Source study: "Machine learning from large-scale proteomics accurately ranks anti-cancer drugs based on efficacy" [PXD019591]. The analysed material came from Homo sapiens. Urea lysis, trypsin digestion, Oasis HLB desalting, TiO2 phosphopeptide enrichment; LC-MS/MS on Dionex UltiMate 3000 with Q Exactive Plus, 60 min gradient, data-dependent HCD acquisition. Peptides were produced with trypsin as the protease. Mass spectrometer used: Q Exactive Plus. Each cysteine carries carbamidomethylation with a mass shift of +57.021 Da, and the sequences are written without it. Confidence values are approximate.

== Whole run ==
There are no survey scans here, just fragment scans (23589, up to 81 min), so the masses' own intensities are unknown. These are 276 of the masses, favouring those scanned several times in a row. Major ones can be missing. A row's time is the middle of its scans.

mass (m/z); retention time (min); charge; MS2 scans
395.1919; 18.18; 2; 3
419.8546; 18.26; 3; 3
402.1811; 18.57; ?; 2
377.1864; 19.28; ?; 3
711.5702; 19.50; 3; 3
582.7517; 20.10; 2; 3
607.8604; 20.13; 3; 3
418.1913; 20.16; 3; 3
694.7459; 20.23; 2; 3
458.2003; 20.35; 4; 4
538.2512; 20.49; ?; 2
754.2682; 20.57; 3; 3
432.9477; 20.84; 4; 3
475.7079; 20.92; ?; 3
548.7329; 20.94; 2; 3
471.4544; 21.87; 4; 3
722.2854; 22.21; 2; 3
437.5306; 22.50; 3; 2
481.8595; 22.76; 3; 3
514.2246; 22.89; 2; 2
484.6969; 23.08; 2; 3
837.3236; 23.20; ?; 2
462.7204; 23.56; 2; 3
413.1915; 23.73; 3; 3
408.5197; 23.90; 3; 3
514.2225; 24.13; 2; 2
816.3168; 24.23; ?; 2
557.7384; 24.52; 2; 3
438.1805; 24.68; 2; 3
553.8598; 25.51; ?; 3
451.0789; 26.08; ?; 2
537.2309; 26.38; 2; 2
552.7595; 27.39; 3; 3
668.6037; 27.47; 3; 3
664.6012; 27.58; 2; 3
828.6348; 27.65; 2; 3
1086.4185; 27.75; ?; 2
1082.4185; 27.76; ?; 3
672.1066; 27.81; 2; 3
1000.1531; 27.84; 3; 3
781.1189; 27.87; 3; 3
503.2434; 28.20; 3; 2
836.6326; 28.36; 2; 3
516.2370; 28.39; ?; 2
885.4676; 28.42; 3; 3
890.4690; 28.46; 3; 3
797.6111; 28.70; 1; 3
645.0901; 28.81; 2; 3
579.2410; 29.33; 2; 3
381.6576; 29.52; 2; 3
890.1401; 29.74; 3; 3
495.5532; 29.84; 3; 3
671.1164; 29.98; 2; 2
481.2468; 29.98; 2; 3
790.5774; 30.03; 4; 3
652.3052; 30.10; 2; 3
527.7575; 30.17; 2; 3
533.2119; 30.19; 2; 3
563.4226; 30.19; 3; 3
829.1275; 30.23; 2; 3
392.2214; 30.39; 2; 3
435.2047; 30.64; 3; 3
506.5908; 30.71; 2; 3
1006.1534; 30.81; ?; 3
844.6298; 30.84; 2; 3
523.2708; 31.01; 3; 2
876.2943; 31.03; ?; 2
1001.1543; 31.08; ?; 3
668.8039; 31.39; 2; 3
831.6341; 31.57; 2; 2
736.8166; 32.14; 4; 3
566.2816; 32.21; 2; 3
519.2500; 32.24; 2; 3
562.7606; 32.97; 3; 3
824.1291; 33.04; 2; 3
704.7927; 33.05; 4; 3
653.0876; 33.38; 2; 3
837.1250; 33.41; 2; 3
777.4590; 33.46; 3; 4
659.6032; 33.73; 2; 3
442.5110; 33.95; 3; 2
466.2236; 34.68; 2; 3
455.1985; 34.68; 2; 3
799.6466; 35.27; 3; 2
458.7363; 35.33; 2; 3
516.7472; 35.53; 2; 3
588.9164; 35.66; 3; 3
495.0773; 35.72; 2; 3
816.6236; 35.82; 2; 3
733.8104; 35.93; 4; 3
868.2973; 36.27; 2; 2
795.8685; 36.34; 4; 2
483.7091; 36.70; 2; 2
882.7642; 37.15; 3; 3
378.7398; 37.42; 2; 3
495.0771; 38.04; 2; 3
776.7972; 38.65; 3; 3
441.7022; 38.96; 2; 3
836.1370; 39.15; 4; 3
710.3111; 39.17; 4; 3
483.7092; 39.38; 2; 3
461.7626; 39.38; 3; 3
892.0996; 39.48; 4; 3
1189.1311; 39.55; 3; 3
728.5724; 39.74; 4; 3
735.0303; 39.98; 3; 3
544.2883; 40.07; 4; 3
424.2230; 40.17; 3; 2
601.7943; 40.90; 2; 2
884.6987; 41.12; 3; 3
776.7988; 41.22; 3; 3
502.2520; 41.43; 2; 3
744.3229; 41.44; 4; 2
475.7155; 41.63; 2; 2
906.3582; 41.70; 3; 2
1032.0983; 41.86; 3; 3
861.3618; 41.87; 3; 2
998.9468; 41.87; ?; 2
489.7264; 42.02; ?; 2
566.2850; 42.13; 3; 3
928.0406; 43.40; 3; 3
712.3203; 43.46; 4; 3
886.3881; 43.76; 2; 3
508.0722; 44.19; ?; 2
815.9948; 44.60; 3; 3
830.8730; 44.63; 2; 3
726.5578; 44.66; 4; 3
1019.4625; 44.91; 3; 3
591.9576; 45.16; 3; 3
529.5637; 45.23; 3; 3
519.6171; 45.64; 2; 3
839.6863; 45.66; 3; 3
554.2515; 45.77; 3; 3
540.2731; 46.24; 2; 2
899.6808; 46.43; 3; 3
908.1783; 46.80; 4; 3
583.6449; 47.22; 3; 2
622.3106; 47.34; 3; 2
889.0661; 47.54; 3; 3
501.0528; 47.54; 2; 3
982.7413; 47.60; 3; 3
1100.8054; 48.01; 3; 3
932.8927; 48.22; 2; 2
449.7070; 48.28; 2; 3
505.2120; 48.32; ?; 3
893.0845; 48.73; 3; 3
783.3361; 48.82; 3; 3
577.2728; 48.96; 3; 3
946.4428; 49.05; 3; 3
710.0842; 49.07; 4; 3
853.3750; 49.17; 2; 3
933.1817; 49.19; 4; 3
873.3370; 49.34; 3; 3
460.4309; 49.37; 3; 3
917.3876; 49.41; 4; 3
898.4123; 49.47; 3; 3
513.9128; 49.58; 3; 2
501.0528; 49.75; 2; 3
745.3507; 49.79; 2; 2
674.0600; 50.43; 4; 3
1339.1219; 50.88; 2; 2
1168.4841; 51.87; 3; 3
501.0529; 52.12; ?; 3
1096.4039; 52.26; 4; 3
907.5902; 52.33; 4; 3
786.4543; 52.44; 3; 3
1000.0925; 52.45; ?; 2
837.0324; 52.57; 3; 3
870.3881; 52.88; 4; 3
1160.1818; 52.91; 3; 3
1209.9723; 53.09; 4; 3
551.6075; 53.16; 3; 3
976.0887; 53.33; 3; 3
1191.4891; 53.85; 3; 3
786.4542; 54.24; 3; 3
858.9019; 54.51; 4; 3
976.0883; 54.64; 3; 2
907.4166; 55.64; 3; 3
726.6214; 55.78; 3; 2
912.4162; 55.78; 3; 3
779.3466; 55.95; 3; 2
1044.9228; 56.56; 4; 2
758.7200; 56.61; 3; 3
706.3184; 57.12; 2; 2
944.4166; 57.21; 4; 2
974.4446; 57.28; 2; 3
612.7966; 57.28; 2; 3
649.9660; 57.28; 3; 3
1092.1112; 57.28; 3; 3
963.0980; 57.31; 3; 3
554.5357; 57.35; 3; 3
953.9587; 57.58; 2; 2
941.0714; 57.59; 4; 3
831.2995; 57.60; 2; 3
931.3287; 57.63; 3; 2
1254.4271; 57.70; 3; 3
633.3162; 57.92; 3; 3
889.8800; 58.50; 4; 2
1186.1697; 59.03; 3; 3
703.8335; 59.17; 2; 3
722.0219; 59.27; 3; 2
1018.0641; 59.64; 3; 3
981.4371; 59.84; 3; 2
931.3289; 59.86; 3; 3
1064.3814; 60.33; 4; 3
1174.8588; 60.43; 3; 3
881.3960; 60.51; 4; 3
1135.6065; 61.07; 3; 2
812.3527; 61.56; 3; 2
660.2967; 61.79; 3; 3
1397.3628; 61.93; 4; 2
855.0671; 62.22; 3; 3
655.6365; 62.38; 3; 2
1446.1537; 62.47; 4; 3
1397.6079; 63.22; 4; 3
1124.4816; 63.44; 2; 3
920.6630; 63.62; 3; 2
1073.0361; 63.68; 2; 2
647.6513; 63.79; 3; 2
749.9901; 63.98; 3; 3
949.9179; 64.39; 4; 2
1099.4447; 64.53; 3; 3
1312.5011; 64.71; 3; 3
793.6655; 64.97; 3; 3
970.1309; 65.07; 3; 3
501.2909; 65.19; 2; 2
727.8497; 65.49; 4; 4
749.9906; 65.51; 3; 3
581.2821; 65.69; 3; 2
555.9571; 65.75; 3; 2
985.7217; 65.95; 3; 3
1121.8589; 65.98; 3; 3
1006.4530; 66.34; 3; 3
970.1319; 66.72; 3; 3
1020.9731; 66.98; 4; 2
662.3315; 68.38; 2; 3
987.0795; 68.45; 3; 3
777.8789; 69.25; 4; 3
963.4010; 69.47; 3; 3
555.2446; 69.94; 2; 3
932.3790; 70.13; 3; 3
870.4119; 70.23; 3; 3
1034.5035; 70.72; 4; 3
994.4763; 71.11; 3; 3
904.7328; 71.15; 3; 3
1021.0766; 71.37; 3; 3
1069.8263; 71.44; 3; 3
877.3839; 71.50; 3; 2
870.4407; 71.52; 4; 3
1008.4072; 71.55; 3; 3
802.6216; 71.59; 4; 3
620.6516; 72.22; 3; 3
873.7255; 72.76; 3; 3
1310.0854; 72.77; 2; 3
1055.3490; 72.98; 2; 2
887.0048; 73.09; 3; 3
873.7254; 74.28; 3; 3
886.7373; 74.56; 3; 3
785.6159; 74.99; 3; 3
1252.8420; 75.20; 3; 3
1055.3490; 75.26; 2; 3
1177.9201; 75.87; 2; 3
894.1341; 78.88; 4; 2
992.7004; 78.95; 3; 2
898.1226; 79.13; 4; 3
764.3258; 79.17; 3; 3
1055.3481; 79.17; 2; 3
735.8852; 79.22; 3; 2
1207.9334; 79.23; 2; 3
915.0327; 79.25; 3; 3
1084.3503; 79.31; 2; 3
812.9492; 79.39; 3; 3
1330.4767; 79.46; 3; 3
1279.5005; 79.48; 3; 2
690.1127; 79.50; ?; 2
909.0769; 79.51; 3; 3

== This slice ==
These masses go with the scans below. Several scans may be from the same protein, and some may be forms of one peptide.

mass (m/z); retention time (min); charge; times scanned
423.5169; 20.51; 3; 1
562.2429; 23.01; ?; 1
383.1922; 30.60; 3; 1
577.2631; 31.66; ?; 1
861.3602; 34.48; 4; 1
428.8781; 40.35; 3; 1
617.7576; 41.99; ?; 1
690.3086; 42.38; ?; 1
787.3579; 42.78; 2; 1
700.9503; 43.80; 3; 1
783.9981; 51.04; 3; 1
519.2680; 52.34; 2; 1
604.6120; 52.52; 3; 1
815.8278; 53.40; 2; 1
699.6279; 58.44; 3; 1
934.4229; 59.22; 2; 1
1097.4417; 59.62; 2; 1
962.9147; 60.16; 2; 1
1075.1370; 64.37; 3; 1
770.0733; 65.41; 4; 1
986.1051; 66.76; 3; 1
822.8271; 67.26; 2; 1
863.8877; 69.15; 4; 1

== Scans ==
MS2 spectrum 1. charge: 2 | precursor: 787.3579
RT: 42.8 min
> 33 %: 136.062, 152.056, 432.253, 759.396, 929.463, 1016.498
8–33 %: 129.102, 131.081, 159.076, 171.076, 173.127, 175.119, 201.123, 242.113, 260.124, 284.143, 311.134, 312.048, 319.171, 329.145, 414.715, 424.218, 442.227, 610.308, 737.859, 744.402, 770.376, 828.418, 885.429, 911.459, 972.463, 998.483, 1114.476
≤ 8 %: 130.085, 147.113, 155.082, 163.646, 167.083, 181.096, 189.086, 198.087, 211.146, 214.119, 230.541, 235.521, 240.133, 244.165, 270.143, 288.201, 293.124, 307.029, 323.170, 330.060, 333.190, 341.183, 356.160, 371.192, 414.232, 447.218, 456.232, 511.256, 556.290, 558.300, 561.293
Candidate peptides:
#1 SATSLSTS(ph)PTELGSR: near certain
Marked peaks:
175.119: y1
319.171: y3
432.253: y4
561.293: y5
759.396: y7
1114.476: y10
159.076: b2
260.124: b3
371.192: y7-H2O 2+
828.418: y8-H3PO4
414.715: y8-H3PO4 2+
929.463: y9-H3PO4
1016.498: y10-H3PO4
242.113: b3-H2O
329.145: b4-H2O
442.227: b5-H2O
131.081: a2
171.076: int(TS-H2O)
173.127: int(SL-CO)
189.086: int(TS)
201.123: int(SL)

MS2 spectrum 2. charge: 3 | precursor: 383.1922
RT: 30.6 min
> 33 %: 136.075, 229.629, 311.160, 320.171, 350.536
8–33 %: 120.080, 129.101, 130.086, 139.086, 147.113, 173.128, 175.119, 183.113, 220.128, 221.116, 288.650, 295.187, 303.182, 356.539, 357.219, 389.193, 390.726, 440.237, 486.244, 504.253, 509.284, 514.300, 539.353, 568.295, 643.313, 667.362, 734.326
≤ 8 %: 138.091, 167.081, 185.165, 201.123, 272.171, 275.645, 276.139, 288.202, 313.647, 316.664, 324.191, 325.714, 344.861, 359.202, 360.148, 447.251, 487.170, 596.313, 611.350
Candidate peptides:
#1 SS(ph)ILVQHQR: toss-up
#2 S(ph)SILVQHQR: toss-up
Marked peaks (top candidate):
175.119: y1
440.237: y3
568.295: y4
667.362: y5
390.726: y6 2+
276.139: y4-NH3 2+
350.536: p-H3PO4 3+

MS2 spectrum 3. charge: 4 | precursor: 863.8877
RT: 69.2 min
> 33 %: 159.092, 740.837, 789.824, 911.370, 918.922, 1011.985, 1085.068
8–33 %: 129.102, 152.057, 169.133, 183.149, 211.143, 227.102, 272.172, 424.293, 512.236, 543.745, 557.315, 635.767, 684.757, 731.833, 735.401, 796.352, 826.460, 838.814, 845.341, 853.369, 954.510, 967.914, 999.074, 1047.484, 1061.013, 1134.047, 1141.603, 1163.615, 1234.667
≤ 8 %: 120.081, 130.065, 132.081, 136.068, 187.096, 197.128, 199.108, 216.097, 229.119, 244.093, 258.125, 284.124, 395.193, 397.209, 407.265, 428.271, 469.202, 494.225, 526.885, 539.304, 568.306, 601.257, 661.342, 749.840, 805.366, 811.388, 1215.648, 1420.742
Candidate peptides:
#1 KVPVPEGLDLDAWINEPLS(ph)DS(ph)ESEDERPR: toss-up
#2 KVPVPEGLDLDAWINEPLS(ph)DSES(ph)EDERPR: long shot
Marked peaks (top candidate):
272.172: y2
428.271: y3
557.315: y4
838.814: y13 2+
424.293: b4
1163.615: b11
1234.667: b12
1420.742: b13
539.304: y4-H2O
543.745: y9-H3PO4 2+
601.257: y10-H3PO4 2+
684.757: y11-H3PO4 2+
789.824: y13-H3PO4 2+
911.370: y15-H3PO4 2+
967.914: y16-H3PO4 2+
211.143: b2-NH3
407.265: b4-NH3
284.124: int(PEG)
397.209: int(PEGL)
512.236: int(PEGLD)
159.092: imm W

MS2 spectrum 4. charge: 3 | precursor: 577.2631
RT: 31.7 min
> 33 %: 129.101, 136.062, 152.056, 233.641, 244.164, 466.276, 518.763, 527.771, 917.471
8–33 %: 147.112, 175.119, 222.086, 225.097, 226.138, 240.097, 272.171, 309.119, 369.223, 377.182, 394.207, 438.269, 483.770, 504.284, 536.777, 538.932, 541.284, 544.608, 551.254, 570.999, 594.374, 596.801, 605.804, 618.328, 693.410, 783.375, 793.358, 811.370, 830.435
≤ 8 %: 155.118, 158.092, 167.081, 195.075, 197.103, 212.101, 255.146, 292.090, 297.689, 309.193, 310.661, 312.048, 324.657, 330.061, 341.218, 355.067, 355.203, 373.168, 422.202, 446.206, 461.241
Candidate peptides:
#1 (pyro)-QQS(ph)IEDKEDKPPPR: near certain
Marked peaks:
175.119: y1
272.171: y2
369.223: y3
466.276: y4
233.641: y4 2+
594.374: y5
297.689: y5 2+
355.203: y6 2+
483.770: y8 2+
541.284: y9 2+
605.804: y10 2+
240.097: b2
158.092: y1-NH3
255.146: y2-NH3
596.801: y10-H2O 2+
222.086: b2-H2O
309.119: b3-H3PO4
422.202: b4-H3PO4
212.101: a2
544.608: p-H3PO4 3+
373.168: int(EDK)

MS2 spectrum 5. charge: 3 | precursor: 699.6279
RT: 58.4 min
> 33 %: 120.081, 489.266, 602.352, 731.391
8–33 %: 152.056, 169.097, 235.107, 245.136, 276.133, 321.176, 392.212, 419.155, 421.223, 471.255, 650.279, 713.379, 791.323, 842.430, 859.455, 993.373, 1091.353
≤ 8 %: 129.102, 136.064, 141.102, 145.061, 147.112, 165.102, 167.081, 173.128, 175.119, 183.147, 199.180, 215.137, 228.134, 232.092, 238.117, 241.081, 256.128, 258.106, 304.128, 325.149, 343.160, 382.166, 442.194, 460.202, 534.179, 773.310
Candidate peptides:
#1 SGSLDDS(ph)FSDFQELPASSK: likely
#2 SGSLDDSFS(ph)DFQELPASSK: long shot
Marked peaks (top candidate):
147.112: y1
321.176: y3
392.212: y4
489.266: y5
245.136: y5 2+
602.352: y6
731.391: y7
859.455: y8
145.061: b2
232.092: b3
460.202: b5
1091.353: b10
129.102: y1-H2O
471.255: y5-H2O
713.379: y7-H2O
842.430: y8-NH3
421.223: y8-H2O 2+
442.194: b5-H2O
791.323: b8-H3PO4
993.373: b10-H3PO4
141.102: int(PA-CO)
169.097: int(PA)
235.107: int(FS)
238.117: int(PAS-H2O)
256.128: int(PAS)
258.106: int(QE)
276.133: int(FQ)
343.160: int(PASS)
120.081: imm F

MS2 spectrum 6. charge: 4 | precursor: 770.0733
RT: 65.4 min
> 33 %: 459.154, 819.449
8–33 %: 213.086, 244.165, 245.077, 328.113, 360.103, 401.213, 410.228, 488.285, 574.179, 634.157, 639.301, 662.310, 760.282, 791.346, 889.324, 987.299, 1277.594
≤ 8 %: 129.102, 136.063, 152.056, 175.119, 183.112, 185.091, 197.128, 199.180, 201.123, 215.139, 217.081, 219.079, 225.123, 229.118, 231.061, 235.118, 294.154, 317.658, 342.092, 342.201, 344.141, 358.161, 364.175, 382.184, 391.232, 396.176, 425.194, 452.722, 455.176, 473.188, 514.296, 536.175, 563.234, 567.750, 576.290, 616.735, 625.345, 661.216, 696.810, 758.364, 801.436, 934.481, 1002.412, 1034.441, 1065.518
Candidate peptides:
#1 VGHMS(ph)S(ph)VELDDELLDPDMDPPHPFPK: near certain
Marked peaks:
244.165: y2
391.232: y3
488.285: y4
625.345: y5
819.449: y7
410.228: y7 2+
934.481: y8
1065.518: y9
1277.594: y11
639.301: y11 2+
696.810: y12 2+
294.154: b3
425.194: b4
987.299: b8
574.179: b5-H2O
661.216: b6-H3PO4
760.282: b7-H3PO4
889.324: b8-H3PO4
1002.412: b9-H3PO4
616.735: b11-H3PO4 2+
129.102: a2
185.091: int(DP-CO)
201.123: int(VE-CO)
213.086: int(DP)
217.081: int(DE-CO)
229.118: int(VE)
231.061: int(DD)
235.118: int(PH)
245.077: int(DE)
328.113: int(DPD)
342.092: int(DDE-H2O)
342.201: int(VEL)
358.161: int(ELD)
360.103: int(DDE)
382.184: int(HPF)
459.154: int(DPDM)
473.188: int(ELDD)
576.290: int(PPHPF)

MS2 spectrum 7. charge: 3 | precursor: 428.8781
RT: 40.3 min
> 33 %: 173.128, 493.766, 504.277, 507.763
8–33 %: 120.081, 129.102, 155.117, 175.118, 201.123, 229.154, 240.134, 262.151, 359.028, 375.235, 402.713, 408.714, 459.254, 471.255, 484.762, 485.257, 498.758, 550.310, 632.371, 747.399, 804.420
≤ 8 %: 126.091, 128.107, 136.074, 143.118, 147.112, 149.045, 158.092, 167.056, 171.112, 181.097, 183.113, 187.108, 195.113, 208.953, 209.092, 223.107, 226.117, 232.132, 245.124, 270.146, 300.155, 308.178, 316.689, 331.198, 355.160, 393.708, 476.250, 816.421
Candidate peptides:
#1 SLS(ph)LGDKEISR: near certain
Marked peaks:
175.118: y1
262.151: y2
375.235: y3
504.277: y4
632.371: y5
316.689: y5 2+
747.399: y6
804.420: y7
402.713: y7 2+
459.254: y8 2+
201.123: b2
158.092: y1-NH3
245.124: y2-NH3
308.178: y5-NH3 2+
393.708: y7-H2O 2+
493.766: y9-H3PO4 2+
550.310: y10-H3PO4 2+
183.113: b2-H2O
270.146: b3-H3PO4
173.128: a2
143.118: int(LG-CO)
171.112: int(LG)

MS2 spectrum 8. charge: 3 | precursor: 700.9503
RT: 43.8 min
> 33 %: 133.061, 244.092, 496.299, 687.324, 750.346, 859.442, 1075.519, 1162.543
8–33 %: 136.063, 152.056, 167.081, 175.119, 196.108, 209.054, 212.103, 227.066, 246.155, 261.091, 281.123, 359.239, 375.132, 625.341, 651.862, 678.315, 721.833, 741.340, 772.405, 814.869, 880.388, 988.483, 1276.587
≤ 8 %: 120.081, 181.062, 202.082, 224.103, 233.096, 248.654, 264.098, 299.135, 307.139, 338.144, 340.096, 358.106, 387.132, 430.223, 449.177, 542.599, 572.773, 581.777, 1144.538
Candidate peptides:
#1 DQMEGS(ph)PNSSESFEHIAR: near certain
Marked peaks:
175.119: y1
246.155: y2
359.239: y3
496.299: y4
248.654: y4 2+
625.341: y5
772.405: y6
859.442: y7
430.223: y7 2+
988.483: y8
1075.519: y9
1162.543: y10
581.777: y10 2+
1276.587: y11
687.324: y12 2+
244.092: b2
375.132: b3
1144.538: y10-H2O
572.773: y10-H2O 2+
678.315: y12-H2O 2+
721.833: y13-H3PO4 2+
750.346: y14-H3PO4 2+
814.869: y15-H3PO4 2+
880.388: y16-H3PO4 2+
227.066: b2-NH3
358.106: b3-NH3
202.082: int(NS)
212.103: int(PN)
233.096: int(ME-CO)
261.091: int(ME)
281.123: int(PNS-H2O)
299.135: int(PNS)
120.081: imm F

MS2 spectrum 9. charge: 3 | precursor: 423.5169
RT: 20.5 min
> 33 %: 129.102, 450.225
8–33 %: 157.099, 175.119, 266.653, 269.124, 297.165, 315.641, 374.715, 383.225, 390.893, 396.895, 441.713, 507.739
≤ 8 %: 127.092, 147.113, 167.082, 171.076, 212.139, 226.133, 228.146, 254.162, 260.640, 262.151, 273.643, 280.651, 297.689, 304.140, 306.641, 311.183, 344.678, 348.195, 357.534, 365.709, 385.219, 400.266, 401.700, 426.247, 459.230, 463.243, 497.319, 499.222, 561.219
Candidate peptides: none found

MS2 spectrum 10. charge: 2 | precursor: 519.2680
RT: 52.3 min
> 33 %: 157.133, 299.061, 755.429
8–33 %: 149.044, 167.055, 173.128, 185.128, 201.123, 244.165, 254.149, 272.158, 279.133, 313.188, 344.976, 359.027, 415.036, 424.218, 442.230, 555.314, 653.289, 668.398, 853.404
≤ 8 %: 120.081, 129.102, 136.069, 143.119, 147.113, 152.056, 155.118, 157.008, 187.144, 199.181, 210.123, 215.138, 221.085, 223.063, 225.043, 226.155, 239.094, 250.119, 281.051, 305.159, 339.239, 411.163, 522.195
Candidate peptides:
#1 ALSLLES(ph)PK: near certain
Marked peaks:
147.113: y1
244.165: y2
411.163: y3
653.289: y5
853.404: y7
185.128: b2
272.158: b3
129.102: y1-H2O
226.155: y2-H2O
313.188: y3-H3PO4
442.230: y4-H3PO4
522.195: y4-H2O
555.314: y5-H3PO4
668.398: y6-H3PO4
755.429: y7-H3PO4
254.149: b3-H2O
157.133: a2
173.128: int(LS-CO)
201.123: int(LS)

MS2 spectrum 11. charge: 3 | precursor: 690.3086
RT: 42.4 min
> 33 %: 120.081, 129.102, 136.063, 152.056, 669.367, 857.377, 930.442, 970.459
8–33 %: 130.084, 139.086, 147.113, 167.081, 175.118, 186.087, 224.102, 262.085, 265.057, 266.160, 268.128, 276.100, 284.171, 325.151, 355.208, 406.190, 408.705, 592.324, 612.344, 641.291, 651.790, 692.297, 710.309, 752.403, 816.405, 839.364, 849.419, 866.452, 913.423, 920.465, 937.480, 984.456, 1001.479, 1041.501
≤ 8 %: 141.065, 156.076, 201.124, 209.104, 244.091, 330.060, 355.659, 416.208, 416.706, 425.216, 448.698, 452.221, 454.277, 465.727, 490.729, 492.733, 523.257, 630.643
Candidate peptides:
#1 S(ph)PTGPSNSFLANM(ox)GGTVAHK: very likely
Marked peaks:
147.113: y1
284.171: y2
355.208: y3
454.277: y4
612.344: y6
669.367: y7
816.405: y8
408.705: y8 2+
930.442: y9
465.727: y9 2+
1001.479: y10
265.057: b2
129.102: y1-H2O
130.084: y1-NH3
266.160: y2-H2O
752.403: y8-CH4SO
866.452: y9-CH4SO
913.423: y9-NH3
937.480: y10-CH4SO
984.456: y10-NH3
492.733: y10-NH3 2+
167.081: b2-H3PO4
268.128: b3-H3PO4
325.151: b4-H3PO4
710.309: b8-H3PO4
857.377: b9-H3PO4
970.459: b10-H3PO4
1041.501: b11-H3PO4
186.087: int(AN)
201.124: int(TV)
209.104: int(AH)
262.085: int(NM(ox))
120.081: imm F

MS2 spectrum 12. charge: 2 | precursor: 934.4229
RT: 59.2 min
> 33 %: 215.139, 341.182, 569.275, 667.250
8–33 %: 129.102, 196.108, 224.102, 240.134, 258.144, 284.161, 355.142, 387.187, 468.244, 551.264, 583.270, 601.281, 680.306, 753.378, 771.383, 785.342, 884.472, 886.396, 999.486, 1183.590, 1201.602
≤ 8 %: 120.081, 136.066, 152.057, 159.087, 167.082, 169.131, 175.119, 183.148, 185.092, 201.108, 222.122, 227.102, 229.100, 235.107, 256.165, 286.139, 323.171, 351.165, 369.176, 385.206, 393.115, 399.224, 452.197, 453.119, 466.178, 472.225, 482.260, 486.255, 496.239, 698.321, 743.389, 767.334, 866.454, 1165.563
Candidate peptides:
#1 EKEVDGLLTSEPMGS(ph)PV: near certain
Marked peaks:
215.139: y2
667.250: y6
258.144: b2
387.187: b3
486.255: b4
601.281: b5
771.383: b7
884.472: b8
1201.602: b11
284.161: y3-H3PO4
341.182: y4-H3PO4
472.225: y5-H3PO4
569.275: y6-H3PO4
698.321: y7-H3PO4
785.342: y8-H3PO4
886.396: y9-H3PO4
999.486: y10-H3PO4
240.134: b2-H2O
369.176: b3-H2O
468.244: b4-H2O
583.270: b5-H2O
753.378: b7-H2O
866.454: b8-H2O
1183.590: b11-H2O
743.389: a7
227.102: int(EP)
229.100: int(PM)
286.139: int(DGL)
385.206: int(VDGL)
399.224: int(DGLL)
453.119: int(PMGS(ph))

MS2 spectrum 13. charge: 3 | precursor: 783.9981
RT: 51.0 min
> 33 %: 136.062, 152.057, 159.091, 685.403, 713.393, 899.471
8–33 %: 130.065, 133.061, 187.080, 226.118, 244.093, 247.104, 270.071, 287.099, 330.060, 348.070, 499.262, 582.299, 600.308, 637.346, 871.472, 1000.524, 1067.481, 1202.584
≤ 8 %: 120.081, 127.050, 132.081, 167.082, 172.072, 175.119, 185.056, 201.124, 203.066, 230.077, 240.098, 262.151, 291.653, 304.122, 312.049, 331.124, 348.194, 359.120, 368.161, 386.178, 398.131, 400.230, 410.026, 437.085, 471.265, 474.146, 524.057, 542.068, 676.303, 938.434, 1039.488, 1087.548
Candidate peptides:
#1 RDNLTLWTSDQQDDDGGEGNN: near certain
Marked peaks:
133.061: y1
247.104: y2
304.122: y3
386.178: b3
499.262: b4
600.308: b5
713.393: b6
899.471: b7
1000.524: b8
1087.548: b9
1202.584: b10
230.077: y2-NH3
287.099: y3-NH3
368.161: b3-H2O
582.299: b5-H2O
291.653: b5-H2O 2+
348.194: b6-H2O 2+
471.265: a4
685.403: a6
871.472: a7
172.072: int(GN)
185.056: int(SD-H2O)
203.066: int(SD)
244.093: int(DQ)
331.124: int(SDQ)
359.120: int(QDD)
474.146: int(QDDD)
159.091: imm W

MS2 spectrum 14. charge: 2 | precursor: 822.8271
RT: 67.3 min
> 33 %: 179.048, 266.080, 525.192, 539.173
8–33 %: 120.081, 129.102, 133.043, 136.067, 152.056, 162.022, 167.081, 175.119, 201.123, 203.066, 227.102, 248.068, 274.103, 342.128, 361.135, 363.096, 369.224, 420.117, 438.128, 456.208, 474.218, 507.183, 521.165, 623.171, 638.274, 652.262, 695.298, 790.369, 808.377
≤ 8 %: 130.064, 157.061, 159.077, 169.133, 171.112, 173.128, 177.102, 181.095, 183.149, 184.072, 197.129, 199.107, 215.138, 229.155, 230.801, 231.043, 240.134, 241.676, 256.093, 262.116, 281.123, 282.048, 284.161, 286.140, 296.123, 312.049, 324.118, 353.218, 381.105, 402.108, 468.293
Candidate peptides:
#1 NS(ph)PEDLGLSLTGDSC: near certain
Marked peaks:
179.048: y1
266.080: y2
381.105: y3
438.128: y4
539.173: y5
652.262: y6
282.048: b2
623.171: b5
248.068: y2-H2O
363.096: y3-H2O
420.117: y4-H2O
521.165: y5-H2O
184.072: b2-H3PO4
281.123: b3-H3PO4
525.192: b5-H3PO4
638.274: b6-H3PO4
695.298: b7-H3PO4
808.377: b8-H3PO4
159.077: int(TG)
171.112: int(LG)
173.128: int(LS-CO)
197.129: int(LT-H2O)
199.107: int(PE-CO)
201.123: int(LS)
203.066: int(DS)
215.138: int(LT)
227.102: int(PE)
256.093: int(TGD-H2O)
274.103: int(TGD)
286.140: int(DLG)
324.118: int(PED-H2O)
342.128: int(PED)
361.135: int(TGDS)
133.043: imm C(cam)

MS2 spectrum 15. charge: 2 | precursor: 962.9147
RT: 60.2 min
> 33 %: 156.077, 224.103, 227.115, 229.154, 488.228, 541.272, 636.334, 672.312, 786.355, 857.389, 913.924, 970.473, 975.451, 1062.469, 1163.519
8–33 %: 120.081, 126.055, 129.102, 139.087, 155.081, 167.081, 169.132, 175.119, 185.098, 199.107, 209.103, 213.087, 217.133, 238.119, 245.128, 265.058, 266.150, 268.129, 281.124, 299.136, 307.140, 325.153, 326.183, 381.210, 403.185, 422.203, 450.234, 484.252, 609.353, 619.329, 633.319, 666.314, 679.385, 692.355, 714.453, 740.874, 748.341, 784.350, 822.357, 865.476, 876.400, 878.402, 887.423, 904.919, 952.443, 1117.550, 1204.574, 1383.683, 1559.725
Against scan 11, the neutral mass is about 144.09 Da lighter. Recurring here: scan 11's b2. Moved by the same mass: that scan's y8 to 672.312 (y7 here), y9 to 786.355 (y8 here), y10 to 857.389 (y9 here).
Candidate peptides:
#1 S(ph)PTGPSNSFLANMGGTVAH: near certain
Marked peaks:
156.077: y1
227.115: y2
326.183: y3
484.252: y5
541.272: y6
672.312: y7
786.355: y8
857.389: y9
970.473: y10
1117.550: y11
1204.574: y12
1559.725: y16
265.058: b2
209.103: y2-H2O
167.081: b2-H3PO4
268.129: b3-H3PO4
325.153: b4-H3PO4
422.203: b5-H3PO4
913.924: p-H3PO4 2+
155.081: int(GP)
199.107: int(PT)
281.124: int(PSN-H2O)
299.136: int(PSN)
120.081: imm F

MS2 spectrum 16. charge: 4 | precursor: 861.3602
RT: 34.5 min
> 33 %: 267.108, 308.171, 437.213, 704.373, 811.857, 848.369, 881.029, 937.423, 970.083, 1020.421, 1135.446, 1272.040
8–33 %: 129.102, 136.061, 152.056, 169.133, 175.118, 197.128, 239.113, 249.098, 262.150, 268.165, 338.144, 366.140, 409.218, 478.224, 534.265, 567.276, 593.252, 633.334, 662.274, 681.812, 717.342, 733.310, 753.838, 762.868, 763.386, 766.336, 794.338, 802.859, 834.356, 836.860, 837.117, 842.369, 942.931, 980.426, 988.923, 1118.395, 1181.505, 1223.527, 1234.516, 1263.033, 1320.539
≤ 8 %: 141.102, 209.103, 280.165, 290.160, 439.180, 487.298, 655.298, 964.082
Candidate peptides:
#1 VAHEPVAPPEDKES(ph)ESEAKVDGETAS(ph)DSESR: toss-up
#2 VAHEPVAPPEDKESES(ph)EAKVDGETAS(ph)DSESR: toss-up
Marked peaks (top candidate):
175.118: y1
262.150: y2
478.224: y4
593.252: y5
1118.395: y10
308.171: b3
437.213: b4
534.265: b5
633.334: b6
704.373: b7
848.369: b15 2+
662.274: y6-H3PO4
733.310: y7-H3PO4
834.356: y8-H3PO4
1020.421: y10-H3PO4
1135.446: y11-H3PO4
1234.516: y12-H3PO4
681.812: y13-H3PO4 2+
290.160: b3-H2O
942.931: b18-H3PO4 2+
409.218: a4
836.860: p-H3PO4 4+
169.133: int(PV-CO)
197.128: int(PV)
209.103: int(AH)
239.113: int(HE-CO)
249.098: int(HE-H2O)
267.108: int(HE)
268.165: int(PVA)
338.144: int(AHE)
439.180: int(PPED)
567.276: int(PPEDK)
837.117: p-H3PO4 4+ isotope

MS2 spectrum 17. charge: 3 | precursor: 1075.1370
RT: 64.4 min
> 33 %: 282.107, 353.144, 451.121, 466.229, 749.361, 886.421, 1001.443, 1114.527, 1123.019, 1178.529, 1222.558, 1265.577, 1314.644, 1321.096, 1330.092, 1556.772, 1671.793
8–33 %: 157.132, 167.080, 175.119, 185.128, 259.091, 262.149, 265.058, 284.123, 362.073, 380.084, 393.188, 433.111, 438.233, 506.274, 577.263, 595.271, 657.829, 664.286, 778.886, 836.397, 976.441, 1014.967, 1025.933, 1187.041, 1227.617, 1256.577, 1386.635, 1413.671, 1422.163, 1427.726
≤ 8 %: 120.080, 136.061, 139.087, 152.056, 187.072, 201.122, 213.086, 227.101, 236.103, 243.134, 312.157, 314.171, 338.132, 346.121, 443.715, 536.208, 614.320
Candidate peptides:
#1 S(ph)PDALESAQSEEEVDELSLIDHNEIMSR: near certain
Marked peaks:
175.119: y1
262.149: y2
393.188: y3
506.274: y4
749.361: y6
886.421: y7
443.715: y7 2+
1001.443: y8
1114.527: y9
1227.617: y10
1314.644: y11
657.829: y11 2+
1427.726: y12
1556.772: y13
778.886: y13 2+
1671.793: y14
836.397: y14 2+
1014.967: y17 2+
1123.019: y19 2+
1187.041: y20 2+
1222.558: y21 2+
265.058: b2
380.084: b3
451.121: b4
1178.529: y20-NH3 2+
1413.671: y25-H2O 2+
167.080: b2-H3PO4
282.107: b3-H3PO4
362.073: b3-H2O
353.144: b4-H3PO4
433.111: b4-H2O
466.229: b5-H3PO4
595.271: b6-H3PO4
157.132: int(AL-CO)
185.128: int(AL)
187.072: int(DA)
201.122: int(LS)
213.086: int(PD)
243.134: int(LE)
259.091: int(EE)
284.123: int(PDA)
314.171: int(ALE)
346.121: int(SEE)

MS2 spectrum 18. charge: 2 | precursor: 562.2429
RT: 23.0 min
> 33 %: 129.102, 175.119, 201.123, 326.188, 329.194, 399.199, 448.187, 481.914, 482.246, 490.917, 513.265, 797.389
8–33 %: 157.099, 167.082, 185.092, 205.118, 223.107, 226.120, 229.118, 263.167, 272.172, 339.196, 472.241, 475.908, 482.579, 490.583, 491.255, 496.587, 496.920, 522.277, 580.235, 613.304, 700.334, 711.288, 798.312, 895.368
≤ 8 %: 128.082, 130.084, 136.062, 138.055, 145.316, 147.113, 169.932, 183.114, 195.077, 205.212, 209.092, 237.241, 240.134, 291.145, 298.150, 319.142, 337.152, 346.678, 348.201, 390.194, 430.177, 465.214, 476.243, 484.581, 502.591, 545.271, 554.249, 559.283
Candidate peptides:
#1 VEPSSQS(ph)PGR: very likely
#2 VEPSS(ph)QSPGR: long shot
Marked peaks (top candidate):
175.119: y1
329.194: y3
711.288: y6
798.312: y7
895.368: y8
448.187: y8 2+
229.118: b2
613.304: y6-H3PO4
700.334: y7-H3PO4
797.389: y8-H3PO4
399.199: y8-H3PO4 2+
201.123: a2
167.082: int(PS-H2O)
185.092: int(PS)

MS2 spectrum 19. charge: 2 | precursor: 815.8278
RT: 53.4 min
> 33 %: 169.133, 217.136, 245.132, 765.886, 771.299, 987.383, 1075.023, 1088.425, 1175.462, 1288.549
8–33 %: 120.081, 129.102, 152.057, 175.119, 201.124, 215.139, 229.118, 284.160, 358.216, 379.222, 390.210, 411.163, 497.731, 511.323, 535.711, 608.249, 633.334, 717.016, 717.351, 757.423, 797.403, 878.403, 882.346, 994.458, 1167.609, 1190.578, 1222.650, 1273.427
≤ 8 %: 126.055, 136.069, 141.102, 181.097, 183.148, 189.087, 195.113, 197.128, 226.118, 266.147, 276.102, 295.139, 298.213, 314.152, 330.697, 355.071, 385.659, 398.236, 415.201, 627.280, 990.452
Candidate peptides:
#1 LMLSTSEYS(ph)QS(ph)PK: very likely
Marked peaks:
411.163: y3
1273.427: y10
245.132: b2
358.216: b3
129.102: y1-H2O
608.249: y5-H3PO4
987.383: y8-H3PO4
1088.425: y9-H3PO4
1175.462: y10-H3PO4
1288.549: y11-H3PO4
994.458: b9-H3PO4
217.136: a2
189.087: int(ST)
201.124: int(LS)

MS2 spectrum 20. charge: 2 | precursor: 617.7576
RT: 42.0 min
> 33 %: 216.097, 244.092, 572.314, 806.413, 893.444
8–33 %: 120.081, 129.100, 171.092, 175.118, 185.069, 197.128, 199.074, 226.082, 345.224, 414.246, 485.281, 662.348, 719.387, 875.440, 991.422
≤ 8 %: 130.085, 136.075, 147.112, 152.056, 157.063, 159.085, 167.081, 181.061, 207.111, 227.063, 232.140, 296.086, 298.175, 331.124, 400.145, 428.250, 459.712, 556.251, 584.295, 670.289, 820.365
Candidate peptides:
#1 NESSFSAS(ph)LGR: near certain
Marked peaks:
175.118: y1
232.140: y2
345.224: y3
670.289: y6
991.422: y9
244.092: b2
331.124: b3
414.246: y4-H3PO4
485.281: y5-H3PO4
572.314: y6-H3PO4
719.387: y7-H3PO4
806.413: y8-H3PO4
893.444: y9-H3PO4
226.082: b2-H2O
227.063: b2-NH3
400.145: b4-H2O
216.097: a2
120.081: imm F

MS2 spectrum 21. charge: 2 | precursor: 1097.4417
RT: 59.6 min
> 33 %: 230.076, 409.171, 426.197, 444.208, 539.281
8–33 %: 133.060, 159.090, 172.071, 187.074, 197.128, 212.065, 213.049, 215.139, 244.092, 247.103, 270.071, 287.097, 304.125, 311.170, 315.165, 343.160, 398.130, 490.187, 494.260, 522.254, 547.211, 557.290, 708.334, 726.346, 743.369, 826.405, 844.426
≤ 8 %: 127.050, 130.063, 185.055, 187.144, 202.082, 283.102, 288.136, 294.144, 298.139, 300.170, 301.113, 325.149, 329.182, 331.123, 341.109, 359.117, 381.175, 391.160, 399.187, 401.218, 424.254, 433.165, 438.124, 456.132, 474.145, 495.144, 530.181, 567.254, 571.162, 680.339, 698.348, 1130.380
Against scan 13, this peptide measures about 156.10 Da lighter. The peaks in common include that scan's y1, y2 and y3. Moved by the same mass: scan 13's b3 to 230.076 (b2 here), b4 to 343.160 (b3 here), b5 to 444.208 (b4 here), b6 to 557.290 (b5 here), b7 to 743.369 (b6 here).
Candidate peptides:
#1 DNLTLWTSDQQDDDGGEGNN: near certain
Marked peaks:
133.060: y1
247.103: y2
304.125: y3
433.165: y4
490.187: y5
547.211: y6
230.076: b2
343.160: b3
444.208: b4
557.290: b5
743.369: b6
287.097: y3-NH3
530.181: y6-NH3
212.065: b2-H2O
213.049: b2-NH3
325.149: b3-H2O
426.197: b4-H2O
539.281: b5-H2O
726.346: b6-NH3
826.405: b7-H2O
202.082: a2
315.165: a3
172.071: int(GN)
187.144: int(LT-CO)
197.128: int(LT-H2O)
215.139: int(LT)
244.092: int(DQ)
283.102: int(EGN-H2O)
288.136: int(WT)
300.170: int(LW)
301.113: int(EGN)
311.170: int(NLT-H2O)
329.182: int(NLT)
331.123: int(SDQ)
359.117: int(QDD)
401.218: int(TLW)
474.145: int(QDDD)
159.090: imm W

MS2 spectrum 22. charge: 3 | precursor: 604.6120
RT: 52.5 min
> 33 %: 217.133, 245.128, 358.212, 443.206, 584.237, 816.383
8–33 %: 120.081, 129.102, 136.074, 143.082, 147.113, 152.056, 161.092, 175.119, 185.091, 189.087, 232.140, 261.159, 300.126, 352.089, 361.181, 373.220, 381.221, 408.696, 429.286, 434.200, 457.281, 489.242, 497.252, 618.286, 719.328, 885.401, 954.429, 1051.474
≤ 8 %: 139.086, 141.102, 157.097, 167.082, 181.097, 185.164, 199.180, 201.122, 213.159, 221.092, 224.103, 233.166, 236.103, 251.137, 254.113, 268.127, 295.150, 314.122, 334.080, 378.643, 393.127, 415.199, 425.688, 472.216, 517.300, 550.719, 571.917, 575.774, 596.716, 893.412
Candidate peptides:
#1 STPFIVPSS(ph)PTEQEGR: very likely
Marked peaks:
175.119: y1
232.140: y2
361.181: y3
181.097: y3 2+
489.242: y4
618.286: y5
719.328: y6
816.383: y7
408.696: y7 2+
584.237: y10 2+
189.087: b2
472.216: y4-NH3
885.401: y8-H3PO4
443.206: y8-H3PO4 2+
268.127: b3-H2O
415.199: b4-H2O
161.092: a2
157.097: int(PS-CO)
167.082: int(PS-H2O)
185.091: int(PS)
185.164: int(IV-CO)
213.159: int(IV)
217.133: int(PF-CO)
233.166: int(FI-CO)
245.128: int(PF)
261.159: int(FI)
334.080: int(PSS(ph)-H2O)
352.089: int(PSS(ph))
358.212: int(PFI)
457.281: int(PFIV)
120.081: imm F

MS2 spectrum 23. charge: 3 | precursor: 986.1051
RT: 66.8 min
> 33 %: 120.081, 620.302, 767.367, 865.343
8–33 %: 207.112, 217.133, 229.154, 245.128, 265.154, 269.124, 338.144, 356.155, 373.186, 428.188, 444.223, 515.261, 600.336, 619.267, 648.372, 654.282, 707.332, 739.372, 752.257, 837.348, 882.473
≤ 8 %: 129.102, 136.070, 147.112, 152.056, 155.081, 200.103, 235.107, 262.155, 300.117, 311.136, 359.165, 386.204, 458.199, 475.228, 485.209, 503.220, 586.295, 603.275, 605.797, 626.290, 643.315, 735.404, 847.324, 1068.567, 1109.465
Candidate peptides:
#1 RSDS(ph)PEIPFQAAAGPSDGLDASSPGNSFV: very likely
Marked peaks:
265.154: y2
620.302: y6
707.332: y7
359.165: b3
752.257: b6
865.343: b7
1109.465: b9
619.267: b10 2+
603.275: y6-NH3
428.188: b4-H3PO4
654.282: b6-H3PO4
767.367: b7-H3PO4
847.324: b7-H2O
605.797: b11-H3PO4 2+
837.348: a7
155.081: int(GP)
200.103: int(QA)
207.112: int(SF-CO)
217.133: int(PF-CO)
235.107: int(SF)
245.128: int(PF)
269.124: int(PGN)
300.117: int(PSD)
356.155: int(SPGN)
373.186: int(PFQ)
444.223: int(PFQA)
503.220: int(PGNSF)
515.261: int(PFQAA)
586.295: int(PFQAAA)
120.081: imm F

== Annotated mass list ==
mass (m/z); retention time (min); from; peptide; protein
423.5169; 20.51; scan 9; unknown; -
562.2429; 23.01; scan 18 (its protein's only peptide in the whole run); VEPSSQS(ph)PGR (site uncertain); ERC1 (rests on one peptide)
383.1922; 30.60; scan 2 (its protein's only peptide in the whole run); SS(ph)ILVQHQR (site uncertain); ZNF24 (rests on one peptide)
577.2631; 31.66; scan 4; (pyro)-QQS(ph)IEDKEDKPPPR; PRRC2B
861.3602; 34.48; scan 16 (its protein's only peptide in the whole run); VAHEPVAPPEDKES(ph)ESEAKVDGETAS(ph)DSESR (site uncertain); CDS2 (rests on one peptide)
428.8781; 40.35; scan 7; SLS(ph)LGDKEISR; SYNRG
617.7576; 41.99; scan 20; NESSFSAS(ph)LGR; PRRC2B
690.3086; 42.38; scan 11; S(ph)PTGPSNSFLANM(ox)GGTVAHK; RBM17
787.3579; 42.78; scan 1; SATSLSTS(ph)PTELGSR; PRRC2B
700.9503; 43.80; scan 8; DQMEGS(ph)PNSSESFEHIAR; PRRC2C
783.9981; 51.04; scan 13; RDNLTLWTSDQQDDDGGEGNN; YWHAG
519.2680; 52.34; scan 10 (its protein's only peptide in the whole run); ALSLLES(ph)PK; USP28 (rests on one peptide)
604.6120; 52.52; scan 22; STPFIVPSS(ph)PTEQEGR; TP53BP1
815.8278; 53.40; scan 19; LMLSTSEYS(ph)QS(ph)PK; TP53BP1
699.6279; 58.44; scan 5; SGSLDDS(ph)FSDFQELPASSK (site uncertain); SYNRG
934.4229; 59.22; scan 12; EKEVDGLLTSEPMGS(ph)PV; ATXN2L
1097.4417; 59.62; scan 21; DNLTLWTSDQQDDDGGEGNN; YWHAG
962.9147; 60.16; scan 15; S(ph)PTGPSNSFLANMGGTVAH; RBM17
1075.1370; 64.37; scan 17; S(ph)PDALESAQSEEEVDELSLIDHNEIMSR; RAPGEF1
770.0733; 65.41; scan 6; VGHMS(ph)S(ph)VELDDELLDPDMDPPHPFPK; CLCN7
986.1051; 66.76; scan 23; RSDS(ph)PEIPFQAAAGPSDGLDASSPGNSFV; TP53BP1
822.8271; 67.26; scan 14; NS(ph)PEDLGLSLTGDSC; TP53BP1
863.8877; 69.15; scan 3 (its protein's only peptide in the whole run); KVPVPEGLDLDAWINEPLS(ph)DS(ph)ESEDERPR (site uncertain); AP3D1 (rests on one peptide)

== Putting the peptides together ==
- Scans 1, 4 and 20: 3 peptides of Protein PRRC2B (PRRC2B, Q5JSZ5). These scans cover residues 219-233, 478-491 and 776-786 of its 2229 residues.
- Scans 5 and 7: 2 peptides of Synergin gamma (SYNRG, Q9UMZ2). These scans cover residues 467-485 and 1073-1083 of its 1314 residues.
- Scans 11 and 15: 2 peptides of Splicing factor 45 (RBM17, Q96I25). These scans cover residues 222-241 of its 401 residues.
- Scans 13 and 21: 2 peptides of 14-3-3 protein gamma (YWHAG, P61981). These scans cover residues 227-247 of its 247 residues.
- Scans 14, 19, 22 and 23: 4 peptides of TP53-binding protein 1 (TP53BP1, Q12888). These scans cover residues 372-387, 499-513, 515-527 and 1459-1487 of its 1972 residues.